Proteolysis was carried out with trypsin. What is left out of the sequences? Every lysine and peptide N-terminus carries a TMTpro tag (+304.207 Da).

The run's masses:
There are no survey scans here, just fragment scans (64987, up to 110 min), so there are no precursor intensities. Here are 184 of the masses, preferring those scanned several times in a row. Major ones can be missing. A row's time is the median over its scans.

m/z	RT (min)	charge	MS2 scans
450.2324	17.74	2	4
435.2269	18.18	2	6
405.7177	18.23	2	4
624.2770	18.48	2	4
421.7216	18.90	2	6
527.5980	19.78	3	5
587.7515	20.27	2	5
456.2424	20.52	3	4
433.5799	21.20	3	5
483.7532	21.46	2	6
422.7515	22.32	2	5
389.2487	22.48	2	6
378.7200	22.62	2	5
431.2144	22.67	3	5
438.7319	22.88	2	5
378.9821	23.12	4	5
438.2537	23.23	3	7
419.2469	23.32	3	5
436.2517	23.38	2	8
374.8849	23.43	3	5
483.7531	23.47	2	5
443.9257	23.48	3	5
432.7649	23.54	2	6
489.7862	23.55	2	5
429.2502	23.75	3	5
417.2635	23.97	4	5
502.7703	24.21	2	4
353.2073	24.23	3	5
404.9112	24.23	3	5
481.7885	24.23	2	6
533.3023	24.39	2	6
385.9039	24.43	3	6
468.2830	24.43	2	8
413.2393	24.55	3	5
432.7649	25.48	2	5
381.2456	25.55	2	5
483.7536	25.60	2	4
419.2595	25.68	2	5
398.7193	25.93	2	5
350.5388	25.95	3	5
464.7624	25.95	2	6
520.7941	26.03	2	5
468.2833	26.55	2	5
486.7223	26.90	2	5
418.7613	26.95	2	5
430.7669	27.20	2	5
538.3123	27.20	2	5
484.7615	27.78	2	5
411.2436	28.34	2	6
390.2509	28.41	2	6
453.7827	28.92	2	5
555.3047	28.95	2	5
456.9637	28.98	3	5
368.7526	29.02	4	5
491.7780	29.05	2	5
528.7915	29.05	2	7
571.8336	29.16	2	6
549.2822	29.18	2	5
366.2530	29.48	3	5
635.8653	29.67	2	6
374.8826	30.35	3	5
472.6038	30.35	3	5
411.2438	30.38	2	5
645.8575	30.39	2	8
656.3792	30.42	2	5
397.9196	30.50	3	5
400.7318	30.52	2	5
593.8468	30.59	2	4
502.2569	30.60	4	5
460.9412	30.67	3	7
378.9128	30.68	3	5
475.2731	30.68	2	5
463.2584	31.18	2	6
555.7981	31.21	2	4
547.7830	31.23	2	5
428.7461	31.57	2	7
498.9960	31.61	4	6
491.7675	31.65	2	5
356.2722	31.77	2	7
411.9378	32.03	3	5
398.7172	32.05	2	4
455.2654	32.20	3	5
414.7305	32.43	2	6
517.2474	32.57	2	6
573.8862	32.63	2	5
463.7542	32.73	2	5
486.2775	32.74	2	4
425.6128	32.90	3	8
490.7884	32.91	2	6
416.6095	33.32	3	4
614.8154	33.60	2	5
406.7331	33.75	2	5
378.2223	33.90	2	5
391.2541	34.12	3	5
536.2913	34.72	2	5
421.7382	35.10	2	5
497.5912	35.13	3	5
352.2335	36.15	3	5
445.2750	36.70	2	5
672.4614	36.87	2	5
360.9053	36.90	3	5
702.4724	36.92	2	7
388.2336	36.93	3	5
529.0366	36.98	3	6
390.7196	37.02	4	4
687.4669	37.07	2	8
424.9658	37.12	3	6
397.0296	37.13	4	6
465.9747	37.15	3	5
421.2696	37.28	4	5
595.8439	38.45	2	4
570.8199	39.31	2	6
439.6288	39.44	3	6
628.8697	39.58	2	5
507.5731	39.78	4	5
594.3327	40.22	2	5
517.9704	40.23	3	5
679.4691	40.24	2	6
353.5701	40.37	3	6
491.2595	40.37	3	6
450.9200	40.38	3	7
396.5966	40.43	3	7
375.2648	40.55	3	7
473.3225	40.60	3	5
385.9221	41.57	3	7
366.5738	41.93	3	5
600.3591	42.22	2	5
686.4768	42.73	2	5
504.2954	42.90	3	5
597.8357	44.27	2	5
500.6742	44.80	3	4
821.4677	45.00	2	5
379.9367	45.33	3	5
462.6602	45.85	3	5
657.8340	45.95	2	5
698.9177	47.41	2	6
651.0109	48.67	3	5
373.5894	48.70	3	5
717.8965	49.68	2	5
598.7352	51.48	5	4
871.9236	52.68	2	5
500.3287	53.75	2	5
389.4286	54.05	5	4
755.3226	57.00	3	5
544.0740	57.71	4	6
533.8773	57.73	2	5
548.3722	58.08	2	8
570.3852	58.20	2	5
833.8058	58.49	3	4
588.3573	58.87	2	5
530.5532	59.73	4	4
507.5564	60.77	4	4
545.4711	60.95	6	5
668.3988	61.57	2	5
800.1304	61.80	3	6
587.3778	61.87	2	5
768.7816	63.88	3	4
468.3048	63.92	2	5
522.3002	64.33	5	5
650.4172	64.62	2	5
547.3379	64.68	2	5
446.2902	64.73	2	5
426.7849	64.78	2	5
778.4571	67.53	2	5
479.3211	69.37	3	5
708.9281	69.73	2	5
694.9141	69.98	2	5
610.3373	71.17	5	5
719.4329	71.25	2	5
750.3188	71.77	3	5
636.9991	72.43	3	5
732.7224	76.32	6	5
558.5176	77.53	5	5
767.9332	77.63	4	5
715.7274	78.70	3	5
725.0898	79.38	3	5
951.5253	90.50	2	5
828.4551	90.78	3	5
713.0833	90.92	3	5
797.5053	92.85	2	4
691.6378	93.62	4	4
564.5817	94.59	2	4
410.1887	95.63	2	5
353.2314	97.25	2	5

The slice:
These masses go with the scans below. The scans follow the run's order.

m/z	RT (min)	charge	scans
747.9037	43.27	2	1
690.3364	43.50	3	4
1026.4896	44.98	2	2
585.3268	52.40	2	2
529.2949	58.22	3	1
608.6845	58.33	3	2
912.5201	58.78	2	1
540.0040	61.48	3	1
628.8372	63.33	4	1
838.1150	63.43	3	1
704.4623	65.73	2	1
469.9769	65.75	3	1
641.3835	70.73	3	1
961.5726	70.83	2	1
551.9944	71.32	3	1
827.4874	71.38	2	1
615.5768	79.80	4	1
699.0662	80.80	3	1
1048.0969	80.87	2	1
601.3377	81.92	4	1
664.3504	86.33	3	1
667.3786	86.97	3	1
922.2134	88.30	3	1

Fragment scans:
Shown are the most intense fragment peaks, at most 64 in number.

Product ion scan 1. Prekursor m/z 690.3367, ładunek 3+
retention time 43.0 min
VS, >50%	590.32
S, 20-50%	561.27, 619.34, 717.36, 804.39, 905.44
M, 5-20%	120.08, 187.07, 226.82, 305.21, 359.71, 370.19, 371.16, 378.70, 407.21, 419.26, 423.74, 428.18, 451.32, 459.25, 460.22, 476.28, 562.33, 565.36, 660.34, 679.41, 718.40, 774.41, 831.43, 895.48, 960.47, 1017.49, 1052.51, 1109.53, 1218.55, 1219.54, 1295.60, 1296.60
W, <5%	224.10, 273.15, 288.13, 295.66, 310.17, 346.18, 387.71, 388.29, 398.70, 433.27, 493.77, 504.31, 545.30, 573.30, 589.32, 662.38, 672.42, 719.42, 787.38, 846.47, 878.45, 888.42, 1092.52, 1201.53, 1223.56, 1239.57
Peak identities:
120.08  imm(F)
187.07  int GE
305.21  intact tag
346.18  y3
371.16  int PSGE
419.26  b1
428.18  int PSGEG
459.25  b2-NH3
460.22  y4
476.28  b2
561.27  y5
562.33  a3
573.30  b3-NH3
590.32  b3
660.34  y6
717.36  y7
774.41  b5
787.38  y8-NH3
804.39  y8
831.43  b6
888.42  y9-NH3
905.44  y9
960.47  b7
1017.49  b8
1052.51  y10
1109.53  y11
1295.60  y13
1296.60  y13 iso1
ID: NGNPSGEGFTSGVTNNGR [99%]
Further peaks fit a co-eluting peptide: QADVQASAVSENNK (3+), giving y1 451.32, b2 504.31, y2 565.36, b3 619.34, y3 679.41, b4 718.40, b5 846.47, y5 895.48

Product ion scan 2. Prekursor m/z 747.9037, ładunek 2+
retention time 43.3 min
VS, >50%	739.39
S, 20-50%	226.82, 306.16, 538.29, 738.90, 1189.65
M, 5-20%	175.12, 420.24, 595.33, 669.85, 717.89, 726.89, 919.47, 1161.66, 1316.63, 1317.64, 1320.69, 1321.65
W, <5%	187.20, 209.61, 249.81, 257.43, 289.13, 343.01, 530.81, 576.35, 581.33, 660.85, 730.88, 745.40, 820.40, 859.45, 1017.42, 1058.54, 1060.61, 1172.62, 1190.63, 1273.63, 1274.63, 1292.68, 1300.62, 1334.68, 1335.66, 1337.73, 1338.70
Peak identities:
175.12  y1
289.13  y2-NH3
306.16  y2
420.24  b1
530.81  b7++
538.29  y9++
576.35  b2
595.33  b8++
660.85  b9++
738.90  parent-H2O++
739.39  parent-NH3++
820.40  y7
859.45  b5-NH3
919.47  y8
1058.54  y9-NH3
1060.61  b7
1161.66  a8
1172.62  b8-NH3
1189.65  b8
1320.69  b9
ID: DRVNSIAEMR [99%]

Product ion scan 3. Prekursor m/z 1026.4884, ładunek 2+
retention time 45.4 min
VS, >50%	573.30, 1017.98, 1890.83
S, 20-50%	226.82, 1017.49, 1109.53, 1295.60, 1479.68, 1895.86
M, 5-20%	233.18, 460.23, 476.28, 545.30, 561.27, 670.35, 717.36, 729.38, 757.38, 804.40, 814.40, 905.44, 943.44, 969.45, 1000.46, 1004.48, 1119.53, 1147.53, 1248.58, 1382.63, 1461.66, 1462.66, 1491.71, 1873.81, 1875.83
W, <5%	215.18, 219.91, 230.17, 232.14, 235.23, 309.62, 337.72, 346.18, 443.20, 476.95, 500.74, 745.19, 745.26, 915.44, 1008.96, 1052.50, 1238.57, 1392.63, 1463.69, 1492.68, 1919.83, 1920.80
Compared with scan 1, the neutral mass is about 17.03 Da lighter. Recurring here: that scan's y4, y5, y7, y8, y9, y10, y11 and y13. Shifted by that mass: that scan's b3 to 573.30, b5 to 757.38, b6 to 814.40, b7 to 943.44, b8 to 1000.46.
Peak identities:
232.14  y2
346.18  y3
443.20  y4-NH3
460.23  y4
476.28  b2
545.30  a3
561.27  y5
573.30  b3
670.35  b4
717.36  y7
729.38  a5
757.38  b5
804.40  y8
814.40  b6
905.44  y9
915.44  a7
943.44  b7
1000.46  b8
1017.49  parent-H2O++
1017.98  parent-NH3++
1052.50  y10
1109.53  y11
1119.53  a9
1147.53  b9
1238.57  y12
1248.58  b10
1295.60  y13
1382.63  y14
1392.63  b12
1461.66  y15-H2O
1462.66  y15-NH3
1479.68  y15
1491.71  b13
ID: NGN(-nh3)PSGEGFTSGVTNNGR [70%]; else something else [30%]

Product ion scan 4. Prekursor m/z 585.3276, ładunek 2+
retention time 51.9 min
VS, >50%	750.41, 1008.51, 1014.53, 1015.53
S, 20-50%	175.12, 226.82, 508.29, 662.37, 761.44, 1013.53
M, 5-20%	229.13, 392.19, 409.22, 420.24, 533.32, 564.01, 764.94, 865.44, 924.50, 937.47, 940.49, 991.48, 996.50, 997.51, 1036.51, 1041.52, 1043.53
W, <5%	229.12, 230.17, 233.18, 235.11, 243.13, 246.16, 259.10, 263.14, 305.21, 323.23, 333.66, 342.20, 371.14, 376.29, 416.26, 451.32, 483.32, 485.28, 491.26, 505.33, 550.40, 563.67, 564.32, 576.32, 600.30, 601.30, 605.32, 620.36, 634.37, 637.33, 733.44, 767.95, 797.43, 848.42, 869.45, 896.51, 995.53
Peak identities:
175.12  y1
229.13  y2-NH3
246.16  y2
305.21  intact tag
342.20  int IEV
392.19  y3-NH3
409.22  y3
420.24  b1
491.26  y4-NH3
505.33  a2
508.29  y4
533.32  b2
576.32  parent-H2O++
634.37  a3
637.33  y5
662.37  b3
733.44  a4
750.41  y6
761.44  b4
896.51  a5
924.50  b5
995.53  b6
ID: DIEVYAR [99%]

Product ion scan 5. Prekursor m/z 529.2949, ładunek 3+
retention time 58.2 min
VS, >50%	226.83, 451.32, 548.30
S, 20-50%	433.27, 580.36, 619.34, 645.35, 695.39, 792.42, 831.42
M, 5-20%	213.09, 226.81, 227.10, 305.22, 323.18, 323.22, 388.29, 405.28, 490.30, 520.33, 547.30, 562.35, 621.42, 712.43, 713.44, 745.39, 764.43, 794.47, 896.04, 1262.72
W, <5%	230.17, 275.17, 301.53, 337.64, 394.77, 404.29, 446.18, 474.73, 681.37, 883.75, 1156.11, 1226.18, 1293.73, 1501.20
Peak identities:
213.09  int DP
305.22  intact tag
405.28  a1
433.27  b1
451.32  y1
548.30  b2
562.35  y2-H2O
580.36  y2
645.35  b3
695.39  y3
764.43  a4
792.42  b4
794.47  y4
ID: QDPFVDEK [99%]

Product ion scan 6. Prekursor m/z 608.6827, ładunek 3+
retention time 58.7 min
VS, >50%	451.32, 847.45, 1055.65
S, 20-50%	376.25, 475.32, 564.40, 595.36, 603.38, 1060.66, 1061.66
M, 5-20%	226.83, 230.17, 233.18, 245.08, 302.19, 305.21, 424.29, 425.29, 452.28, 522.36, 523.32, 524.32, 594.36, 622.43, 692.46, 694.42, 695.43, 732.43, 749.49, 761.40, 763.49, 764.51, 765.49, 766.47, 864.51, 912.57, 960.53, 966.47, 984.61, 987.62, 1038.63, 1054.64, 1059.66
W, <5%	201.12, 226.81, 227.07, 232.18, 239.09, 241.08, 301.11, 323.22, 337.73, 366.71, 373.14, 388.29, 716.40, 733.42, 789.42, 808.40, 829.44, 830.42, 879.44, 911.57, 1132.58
Peak identities:
301.11  int DGQ
305.21  intact tag
373.14  int QED
376.25  b1
451.32  y1
475.32  b2
564.40  y2
603.38  b3
692.46  y3
732.43  b4
749.49  y4
829.44  b5-H2O
830.42  b5-NH3
847.45  b5
864.51  y5
960.53  b6
1132.58  b8
ID: AVQEDLDGQIK [99%]

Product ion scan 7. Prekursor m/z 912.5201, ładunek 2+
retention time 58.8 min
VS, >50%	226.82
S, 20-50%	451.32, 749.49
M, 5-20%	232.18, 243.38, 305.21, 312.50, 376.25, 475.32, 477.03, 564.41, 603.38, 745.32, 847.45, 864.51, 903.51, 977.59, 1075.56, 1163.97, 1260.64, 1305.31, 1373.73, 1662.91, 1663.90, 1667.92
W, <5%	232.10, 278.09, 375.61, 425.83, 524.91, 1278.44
The same neutral mass as scan 6, at another charge and at about the same time. Shared peaks include that scan's b1, b2, b3, b5, y1, y2, y4 and y5.
Peak identities:
305.21  intact tag
376.25  b1
451.32  y1
475.32  b2
564.41  y2
603.38  b3
749.49  y4
847.45  b5
864.51  y5
903.51  parent-H2O++
977.59  y6
1075.56  b7
1260.64  b9
1373.73  b10
ID: AVQEDLDGQIK [99%]

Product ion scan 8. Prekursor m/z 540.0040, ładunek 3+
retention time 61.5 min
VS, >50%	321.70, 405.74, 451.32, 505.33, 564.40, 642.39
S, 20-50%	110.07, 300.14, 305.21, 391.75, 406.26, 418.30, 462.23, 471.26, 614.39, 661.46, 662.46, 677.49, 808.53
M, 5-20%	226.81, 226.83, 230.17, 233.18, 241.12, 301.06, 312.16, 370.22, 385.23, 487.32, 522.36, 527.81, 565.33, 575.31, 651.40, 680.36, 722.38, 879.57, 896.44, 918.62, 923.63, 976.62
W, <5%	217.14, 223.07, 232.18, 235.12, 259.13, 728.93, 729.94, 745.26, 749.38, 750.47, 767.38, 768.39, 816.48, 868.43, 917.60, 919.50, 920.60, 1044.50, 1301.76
Peak identities:
110.07  imm(H)
235.12  int HP
300.14  int PAM
305.21  intact tag
321.70  b3++
370.22  b4++
405.74  b5++
406.26  b1
451.32  y1
471.26  b6++
487.32  b2-H2O
505.33  b2
527.81  b7++
564.40  y2
614.39  a3
642.39  b3
677.49  y3
808.53  y4
879.57  y5
976.62  y6
ID: TVHPAMLIK [99%]

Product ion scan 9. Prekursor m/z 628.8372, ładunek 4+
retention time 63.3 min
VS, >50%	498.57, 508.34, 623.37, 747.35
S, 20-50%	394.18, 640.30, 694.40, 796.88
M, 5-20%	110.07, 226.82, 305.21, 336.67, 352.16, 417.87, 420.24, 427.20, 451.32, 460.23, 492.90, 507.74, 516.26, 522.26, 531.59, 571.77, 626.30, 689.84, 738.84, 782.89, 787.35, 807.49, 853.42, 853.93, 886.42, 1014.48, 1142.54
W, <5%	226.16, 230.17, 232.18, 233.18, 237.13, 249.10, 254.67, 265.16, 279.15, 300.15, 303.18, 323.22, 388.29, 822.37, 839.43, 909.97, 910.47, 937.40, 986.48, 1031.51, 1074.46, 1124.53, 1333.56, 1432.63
Peak identities:
110.07  imm(H)
226.16  y1++
237.13  int HV
254.67  y2++
279.15  b2++
300.15  int LAD
303.18  y3-H2O++
305.21  intact tag
336.67  b3++
352.16  int HVD
394.18  b4++
420.24  b1
427.20  b8+++
451.32  y1
460.23  b9+++
498.57  b10+++
507.74  b6++
508.34  y2
531.59  b11+++
571.77  b7++
623.37  y3
640.30  b8++
689.84  b9++
694.40  y4
738.84  b10-NH3++
747.35  b10++
787.35  b4
796.88  b11++
807.49  y5
853.42  b12++
853.93  b12++ iso1
886.42  b5
909.97  b13++
910.47  b13++ iso1
986.48  a6
1014.48  b6
1031.51  b16++
1124.53  b7-H2O
1142.54  b7
ID: DHDDVQQHVDVLLADGK [99%]

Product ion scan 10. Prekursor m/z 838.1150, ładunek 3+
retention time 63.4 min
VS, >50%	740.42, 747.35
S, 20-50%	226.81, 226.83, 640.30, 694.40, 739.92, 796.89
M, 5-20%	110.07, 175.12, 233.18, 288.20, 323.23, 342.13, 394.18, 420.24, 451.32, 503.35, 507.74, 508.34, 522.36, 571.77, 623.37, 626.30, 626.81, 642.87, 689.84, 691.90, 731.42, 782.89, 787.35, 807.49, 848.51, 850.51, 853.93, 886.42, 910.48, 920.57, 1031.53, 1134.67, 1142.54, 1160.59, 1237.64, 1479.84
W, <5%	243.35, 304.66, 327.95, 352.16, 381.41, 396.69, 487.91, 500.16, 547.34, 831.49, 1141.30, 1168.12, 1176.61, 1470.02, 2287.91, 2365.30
The same neutral mass as scan 9, at another charge and at about the same time. Shared peaks include that scan's b9++, b10++, b11++, y1, y2, y3, y4 and y5.
Peak identities:
110.07  imm(H)
352.16  int HVD
394.18  b4++
420.24  b1
451.32  y1
507.74  b6++
508.34  y2
571.77  b7++
623.37  y3
640.30  b8++
689.84  b9++
694.40  y4
747.35  b10++
787.35  b4
796.89  b11++
807.49  y5
886.42  b5
920.57  y6
1134.67  y8
1142.54  b7
ID: DHDDVQQHVDVLLADGK [99%]

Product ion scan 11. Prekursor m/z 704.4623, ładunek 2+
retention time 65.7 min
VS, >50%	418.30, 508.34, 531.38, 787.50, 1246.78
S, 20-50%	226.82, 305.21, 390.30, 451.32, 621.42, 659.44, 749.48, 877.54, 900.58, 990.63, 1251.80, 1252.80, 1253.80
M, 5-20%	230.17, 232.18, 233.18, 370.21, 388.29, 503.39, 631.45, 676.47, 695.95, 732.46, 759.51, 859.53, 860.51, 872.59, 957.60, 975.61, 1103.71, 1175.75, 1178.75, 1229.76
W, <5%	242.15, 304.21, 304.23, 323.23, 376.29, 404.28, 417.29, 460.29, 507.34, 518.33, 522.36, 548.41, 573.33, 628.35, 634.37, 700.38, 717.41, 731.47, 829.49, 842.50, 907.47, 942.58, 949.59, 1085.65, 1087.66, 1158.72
Peak identities:
242.15  int IQ
305.21  intact tag
370.21  int IQQ
390.30  a1
418.30  b1
451.32  y1
503.39  a2
508.34  y2
531.38  b2
621.42  y3
631.45  a3
659.44  b3
695.95  parent-NH3++
731.47  y4-H2O
732.46  y4-NH3
749.48  y4
759.51  a4
787.50  b4
860.51  y5-NH3
872.59  a5
877.54  y5
900.58  b5
957.60  b6
990.63  y6
ID: LIQQIGK [90%]

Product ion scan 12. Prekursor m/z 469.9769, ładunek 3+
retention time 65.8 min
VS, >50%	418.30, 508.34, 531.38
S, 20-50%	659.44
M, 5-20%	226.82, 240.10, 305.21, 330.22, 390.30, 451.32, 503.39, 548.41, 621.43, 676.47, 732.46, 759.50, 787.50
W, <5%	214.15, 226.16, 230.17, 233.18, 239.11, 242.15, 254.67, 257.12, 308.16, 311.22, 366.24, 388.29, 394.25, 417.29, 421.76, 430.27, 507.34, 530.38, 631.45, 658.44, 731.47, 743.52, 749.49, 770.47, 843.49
Same neutral mass as scan 11, in a different charge state and at about the same time. The peaks in common include scan 11's b1, b2, b3, b4, y1, y2, y3 and y4.
Peak identities:
214.15  int IQ-CO
226.16  y1++
242.15  int IQ
254.67  y2++
257.12  int QQ
305.21  intact tag
311.22  y3++
390.30  a1
418.30  b1
451.32  y1
503.39  a2
508.34  y2
531.38  b2
621.43  y3
631.45  a3
659.44  b3
731.47  y4-H2O
732.46  y4-NH3
749.49  y4
759.50  a4
770.47  b4-NH3
787.50  b4
ID: LIQQIGK [90%]

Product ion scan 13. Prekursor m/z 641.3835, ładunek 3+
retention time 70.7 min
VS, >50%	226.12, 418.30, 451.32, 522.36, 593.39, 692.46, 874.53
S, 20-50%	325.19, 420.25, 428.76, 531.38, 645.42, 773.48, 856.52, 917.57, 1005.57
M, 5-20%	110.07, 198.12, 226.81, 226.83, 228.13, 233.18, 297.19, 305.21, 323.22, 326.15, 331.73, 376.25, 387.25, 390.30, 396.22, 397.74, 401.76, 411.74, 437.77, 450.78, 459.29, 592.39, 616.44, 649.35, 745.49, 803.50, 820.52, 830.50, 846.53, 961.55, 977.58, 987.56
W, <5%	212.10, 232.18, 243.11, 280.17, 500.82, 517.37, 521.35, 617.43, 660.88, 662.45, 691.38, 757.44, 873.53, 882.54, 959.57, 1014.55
Peak identities:
198.12  int PQ-CO
226.12  int PQ
228.13  int LN
243.11  int NQ
305.21  intact tag
325.19  int PQV
390.30  a1
396.22  int PQVA
418.30  b1
450.78  y6-NH3++
451.32  y1
459.29  y6++
522.36  y2
531.38  b2
593.39  y3
617.43  a3
645.42  b3
692.46  y4
745.49  a4
773.48  b4
803.50  y5-NH3
820.52  y5
846.53  a5
856.52  b5-H2O
874.53  b5
917.57  y6
977.58  a6
987.56  b6-H2O
1005.57  b6
ID: ILNQTMPQVAAK [99%]

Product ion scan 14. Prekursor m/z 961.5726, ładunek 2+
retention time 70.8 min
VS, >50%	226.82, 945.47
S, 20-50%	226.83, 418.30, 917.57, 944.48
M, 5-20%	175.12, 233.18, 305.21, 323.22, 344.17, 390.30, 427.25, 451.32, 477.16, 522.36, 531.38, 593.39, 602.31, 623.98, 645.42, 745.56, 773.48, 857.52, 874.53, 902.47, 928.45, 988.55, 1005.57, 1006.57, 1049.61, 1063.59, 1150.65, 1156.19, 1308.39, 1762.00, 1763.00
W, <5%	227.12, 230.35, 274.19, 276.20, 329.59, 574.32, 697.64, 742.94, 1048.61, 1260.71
The same neutral mass as scan 13, at another charge and at about the same time. The peaks in common include that scan's b3, b4, b5, b6, y1, y2, y3 and y6.
Peak identities:
305.21  intact tag
390.30  a1
418.30  b1
451.32  y1
522.36  y2
531.38  b2
593.39  y3
645.42  b3
773.48  b4
874.53  b5
917.57  y6
988.55  b6-NH3
1005.57  b6
1006.57  b6 iso1
1048.61  y7
1049.61  y7 iso1
ID: ILNQTMPQVAAK [99%]

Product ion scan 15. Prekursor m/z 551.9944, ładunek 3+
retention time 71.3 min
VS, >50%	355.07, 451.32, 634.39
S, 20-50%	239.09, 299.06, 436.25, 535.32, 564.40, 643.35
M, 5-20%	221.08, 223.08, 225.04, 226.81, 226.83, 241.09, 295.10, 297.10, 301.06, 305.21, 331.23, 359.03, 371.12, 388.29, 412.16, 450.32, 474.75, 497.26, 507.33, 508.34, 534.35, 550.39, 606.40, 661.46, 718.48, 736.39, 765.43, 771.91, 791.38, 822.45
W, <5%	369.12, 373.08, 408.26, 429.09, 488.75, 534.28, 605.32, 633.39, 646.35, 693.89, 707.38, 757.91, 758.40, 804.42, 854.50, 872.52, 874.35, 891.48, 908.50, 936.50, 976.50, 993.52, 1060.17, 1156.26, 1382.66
Peak identities:
305.21  intact tag
331.23  y3++
408.26  a1
436.25  b1
451.32  y1
507.33  a2
535.32  b2
564.40  y2
606.40  a3
634.39  b3
661.46  y3
718.48  y4
765.43  b4
822.45  b5
872.52  y6-NH3
908.50  a6
936.50  b6
993.52  b7
ID: MVVMGNGPLK [99%]

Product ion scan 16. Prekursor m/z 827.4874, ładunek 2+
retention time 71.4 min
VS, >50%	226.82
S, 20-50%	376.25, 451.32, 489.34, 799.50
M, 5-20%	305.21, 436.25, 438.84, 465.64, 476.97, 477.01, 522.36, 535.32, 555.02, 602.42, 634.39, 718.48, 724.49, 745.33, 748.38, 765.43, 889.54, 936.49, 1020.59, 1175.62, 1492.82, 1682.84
The same neutral mass as scan 15, at another charge and at about the same time. Shared peaks include that scan's b1, b2, b3, b4, b6, y1 and y4.
Peak identities:
305.21  intact tag
436.25  b1
451.32  y1
535.32  b2
634.39  b3
718.48  y4
765.43  b4
889.54  y6
936.49  b6
1020.59  y7
ID: MVVMGNGPLK [99%]

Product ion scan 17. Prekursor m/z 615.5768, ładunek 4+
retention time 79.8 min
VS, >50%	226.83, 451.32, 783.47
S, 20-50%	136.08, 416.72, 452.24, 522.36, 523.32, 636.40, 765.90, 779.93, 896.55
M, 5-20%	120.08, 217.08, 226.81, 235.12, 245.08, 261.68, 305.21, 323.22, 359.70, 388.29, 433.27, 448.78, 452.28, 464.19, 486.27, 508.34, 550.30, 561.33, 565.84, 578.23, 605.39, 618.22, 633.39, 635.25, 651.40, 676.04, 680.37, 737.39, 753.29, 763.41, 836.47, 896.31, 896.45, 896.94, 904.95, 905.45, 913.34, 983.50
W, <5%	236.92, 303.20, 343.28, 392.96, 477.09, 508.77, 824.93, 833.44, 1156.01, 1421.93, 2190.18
Peak identities:
120.08  imm(F)
136.08  imm(Y)
217.08  int DE-CO
235.12  int PH
245.08  int DE
261.68  y2++
305.21  intact tag
451.32  y1
452.28  b1
464.19  int PHND
522.36  y2
523.32  b2
565.84  b7++
578.23  int PHNDN
633.39  y3-H2O
635.25  int PHNDNG
636.40  b3
651.40  y3
680.37  b9++
737.39  b10++
765.90  b11++
783.47  b4
896.55  b5
904.95  b13++
905.45  b13++ iso1
ID: FAIFIPHNDNGYDEAK [99%]

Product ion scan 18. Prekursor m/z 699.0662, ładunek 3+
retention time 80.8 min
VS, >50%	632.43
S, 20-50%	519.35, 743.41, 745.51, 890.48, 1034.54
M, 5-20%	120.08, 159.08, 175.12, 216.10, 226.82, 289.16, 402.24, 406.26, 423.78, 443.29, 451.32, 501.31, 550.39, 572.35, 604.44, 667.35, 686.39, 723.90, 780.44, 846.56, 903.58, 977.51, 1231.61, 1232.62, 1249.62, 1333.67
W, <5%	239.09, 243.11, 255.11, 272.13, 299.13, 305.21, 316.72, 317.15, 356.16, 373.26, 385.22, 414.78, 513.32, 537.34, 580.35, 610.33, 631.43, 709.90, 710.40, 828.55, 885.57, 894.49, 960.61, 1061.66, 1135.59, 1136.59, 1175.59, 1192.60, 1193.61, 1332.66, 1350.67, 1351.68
Peak identities:
120.08  imm(F)
159.08  int TG
175.12  y1
216.10  int TGG
243.11  int GNA
272.13  y2-NH3
289.16  y2
305.21  intact tag
317.15  int TGGT
385.22  y3-NH3
402.24  y3
406.26  b1
501.31  y4
519.35  b2
572.35  y5
604.44  a3
632.43  b3
686.39  y6
743.41  y7
745.51  b4
828.55  b5-H2O
846.56  b5
885.57  b6-H2O
890.48  y8
903.58  b6
960.61  b7
977.51  y9
1034.54  y10
1061.66  b8
1135.59  y11
1136.59  y11 iso1
1192.60  y12
1193.61  y12 iso1
1231.61  y13-H2O
1232.62  y13-H2O iso1
1249.62  y13
1332.66  y14-H2O
1333.67  y14-H2O iso1
1350.67  y14
1351.68  y14 iso1
ID: TLLITGGTGSFGNAVLNR [99%]

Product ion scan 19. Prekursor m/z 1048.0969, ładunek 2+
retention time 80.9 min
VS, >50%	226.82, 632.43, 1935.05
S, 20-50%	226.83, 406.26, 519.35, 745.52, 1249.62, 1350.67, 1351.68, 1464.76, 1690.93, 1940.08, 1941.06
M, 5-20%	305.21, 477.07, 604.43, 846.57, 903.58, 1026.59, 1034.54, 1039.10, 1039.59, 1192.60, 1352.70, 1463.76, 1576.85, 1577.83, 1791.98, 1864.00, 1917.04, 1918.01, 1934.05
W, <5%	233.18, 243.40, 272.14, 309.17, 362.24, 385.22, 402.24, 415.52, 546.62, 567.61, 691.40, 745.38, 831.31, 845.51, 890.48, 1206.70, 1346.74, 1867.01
Same neutral mass as scan 18, in a different charge state and at about the same time. Shared peaks include that scan's b5, b6, y3, y8, y10, y12, y13 and y14.
Peak identities:
272.14  y2-NH3
305.21  intact tag
385.22  y3-NH3
402.24  y3
406.26  b1
519.35  b2
604.43  a3
632.43  b3
745.52  b4
846.57  b5
890.48  y8
903.58  b6
1034.54  y10
1039.10  parent-H2O++
1039.59  parent-NH3++
1192.60  y12
1249.62  y13
1350.67  y14
1351.68  y14 iso1
1463.76  y15
1464.76  y15 iso1
1576.85  y16
1577.83  b14-NH3
ID: TLLITGGTGSFGNAVLNR [99%]

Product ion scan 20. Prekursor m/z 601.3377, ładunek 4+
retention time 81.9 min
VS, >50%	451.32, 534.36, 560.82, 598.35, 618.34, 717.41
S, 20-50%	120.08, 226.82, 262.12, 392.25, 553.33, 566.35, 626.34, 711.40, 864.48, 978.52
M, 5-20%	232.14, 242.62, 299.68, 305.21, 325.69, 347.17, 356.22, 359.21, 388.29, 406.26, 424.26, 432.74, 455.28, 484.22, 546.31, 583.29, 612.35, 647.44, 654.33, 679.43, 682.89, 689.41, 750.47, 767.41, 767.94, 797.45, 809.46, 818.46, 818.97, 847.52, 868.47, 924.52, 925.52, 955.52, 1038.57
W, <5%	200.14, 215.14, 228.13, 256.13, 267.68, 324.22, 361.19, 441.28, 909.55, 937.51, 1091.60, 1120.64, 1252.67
Peak identities:
120.08  imm(F)
232.14  y2
242.62  y4++
305.21  intact tag
347.17  y3
455.28  b5++
484.22  y4
560.82  b7++
583.29  y5
626.34  b8++
654.33  y6
682.89  b9++
711.40  b10++
767.41  y7
767.94  b11++
809.46  b12-H2O++
818.46  b12++
818.97  b12++ iso1
909.55  b5
1038.57  y10
1120.64  b7
ID: RSTIFPNMIGLTIAVHN(deam)GR [98%]

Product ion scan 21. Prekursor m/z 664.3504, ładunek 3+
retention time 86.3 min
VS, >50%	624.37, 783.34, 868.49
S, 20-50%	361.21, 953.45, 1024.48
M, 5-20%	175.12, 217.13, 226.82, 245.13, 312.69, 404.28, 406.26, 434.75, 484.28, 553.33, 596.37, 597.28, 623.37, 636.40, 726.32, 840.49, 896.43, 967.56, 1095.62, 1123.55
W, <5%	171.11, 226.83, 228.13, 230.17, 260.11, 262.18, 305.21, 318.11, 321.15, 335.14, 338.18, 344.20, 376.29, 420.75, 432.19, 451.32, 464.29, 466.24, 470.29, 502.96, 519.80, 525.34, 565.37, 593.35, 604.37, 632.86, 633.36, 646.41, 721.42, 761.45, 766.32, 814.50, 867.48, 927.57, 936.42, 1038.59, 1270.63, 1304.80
Peak identities:
171.11  int VA
175.12  y1
217.13  int PF-CO
228.13  int VAG
245.13  int PF
260.11  int MQ
305.21  intact tag
318.11  int GEM
321.15  y2-NH3
338.18  y2
344.20  int PFV
406.26  b1
466.24  y3
525.34  a2
553.33  b2
596.37  a3
597.28  y4
624.37  b3
721.42  b4
726.32  y5
766.32  y6-NH3
783.34  y6
840.49  a5
868.49  b5
896.43  y7
936.42  y8-NH3
953.45  y8
967.56  b6
1024.48  y9
1038.59  b7
1095.62  b8
1123.55  y10
1270.63  y11
ID: TFAPFVAGIGEMQYR [99%]

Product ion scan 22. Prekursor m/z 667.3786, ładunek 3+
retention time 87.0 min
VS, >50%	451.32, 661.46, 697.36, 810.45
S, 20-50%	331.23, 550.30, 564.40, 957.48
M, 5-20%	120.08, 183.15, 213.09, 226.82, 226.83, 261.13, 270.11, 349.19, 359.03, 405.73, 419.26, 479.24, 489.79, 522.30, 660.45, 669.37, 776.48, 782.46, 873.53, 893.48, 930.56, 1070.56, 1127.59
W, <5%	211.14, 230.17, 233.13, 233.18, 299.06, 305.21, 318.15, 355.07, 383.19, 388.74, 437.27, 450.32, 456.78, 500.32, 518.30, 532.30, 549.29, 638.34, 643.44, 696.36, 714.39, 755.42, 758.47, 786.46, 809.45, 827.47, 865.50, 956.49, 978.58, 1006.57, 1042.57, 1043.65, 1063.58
Peak identities:
120.08  imm(F)
183.15  int PL-CO
211.14  int PL
213.09  int PD
233.13  int LM(ox)-CO
261.13  int LM(ox)
270.11  int GPD
305.21  intact tag
318.15  int M(ox)LG
331.23  y3++
383.19  int LGPD
388.74  y4++
419.26  b1
437.27  y5++
451.32  y1
456.78  y6-H2O++
522.30  a2
550.30  b2
564.40  y2
643.44  y3-H2O
661.46  y3
669.37  a3
697.36  b3
758.47  y4-H2O
776.48  y4
782.46  a4
810.45  b4
873.53  y5
893.48  b5-CH4SO
930.56  y6
957.48  b5
1006.57  b6-CH4SO
1042.57  a6
1043.65  y7
1063.58  b7-CH4SO
1070.56  b6
1127.59  b7
ID: NMFLM(ox)LGPDPLK [99%]

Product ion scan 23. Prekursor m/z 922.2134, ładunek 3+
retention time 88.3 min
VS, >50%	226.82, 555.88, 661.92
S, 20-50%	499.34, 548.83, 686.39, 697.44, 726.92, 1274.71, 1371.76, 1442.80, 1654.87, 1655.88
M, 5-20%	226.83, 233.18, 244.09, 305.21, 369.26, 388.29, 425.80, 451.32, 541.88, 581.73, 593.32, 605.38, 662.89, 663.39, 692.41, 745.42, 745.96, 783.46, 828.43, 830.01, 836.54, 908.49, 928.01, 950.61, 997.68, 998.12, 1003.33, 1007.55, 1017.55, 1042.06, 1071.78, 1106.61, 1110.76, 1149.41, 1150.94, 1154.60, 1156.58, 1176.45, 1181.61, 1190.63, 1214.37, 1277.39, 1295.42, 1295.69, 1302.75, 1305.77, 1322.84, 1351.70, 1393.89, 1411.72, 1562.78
Peak identities:
305.21  intact tag
369.26  b1++
425.80  b2++
499.34  b3++
555.88  b4++
661.92  b6++
686.39  y13++
692.41  y6
697.44  b7++
745.96  b8++
830.01  b10++
908.49  y8
997.68  b3
1007.55  y9
1106.61  y10
1110.76  b4
1274.71  y12
1322.84  b6
1371.76  y13
1393.89  b7
1442.80  y14
1654.87  y16
1655.88  y16 iso1
ID: KIFLPDAPPAVVTDTVGFIR [99%]

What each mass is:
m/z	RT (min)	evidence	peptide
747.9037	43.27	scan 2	DRVNSIAEMR
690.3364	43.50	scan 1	NGNPSGEGFTSGVTNNGR
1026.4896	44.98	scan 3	NGN(-nh3)PSGEGFTSGVTNNGR (uncertain)
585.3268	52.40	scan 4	DIEVYAR
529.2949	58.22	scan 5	QDPFVDEK
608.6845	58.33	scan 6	AVQEDLDGQIK
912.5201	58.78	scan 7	AVQEDLDGQIK
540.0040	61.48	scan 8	TVHPAMLIK
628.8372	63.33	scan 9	DHDDVQQHVDVLLADGK
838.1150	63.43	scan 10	DHDDVQQHVDVLLADGK
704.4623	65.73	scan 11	LIQQIGK
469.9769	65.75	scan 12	LIQQIGK
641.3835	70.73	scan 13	ILNQTMPQVAAK
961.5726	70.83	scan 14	ILNQTMPQVAAK
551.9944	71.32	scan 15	MVVMGNGPLK
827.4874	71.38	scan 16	MVVMGNGPLK
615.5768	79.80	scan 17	FAIFIPHNDNGYDEAK
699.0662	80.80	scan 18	TLLITGGTGSFGNAVLNR
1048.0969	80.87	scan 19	TLLITGGTGSFGNAVLNR
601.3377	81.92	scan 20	RSTIFPNMIGLTIAVHN(deam)GR
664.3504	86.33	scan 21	TFAPFVAGIGEMQYR
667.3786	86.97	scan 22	NMFLM(ox)LGPDPLK
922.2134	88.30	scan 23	KIFLPDAPPAVVTDTVGFIR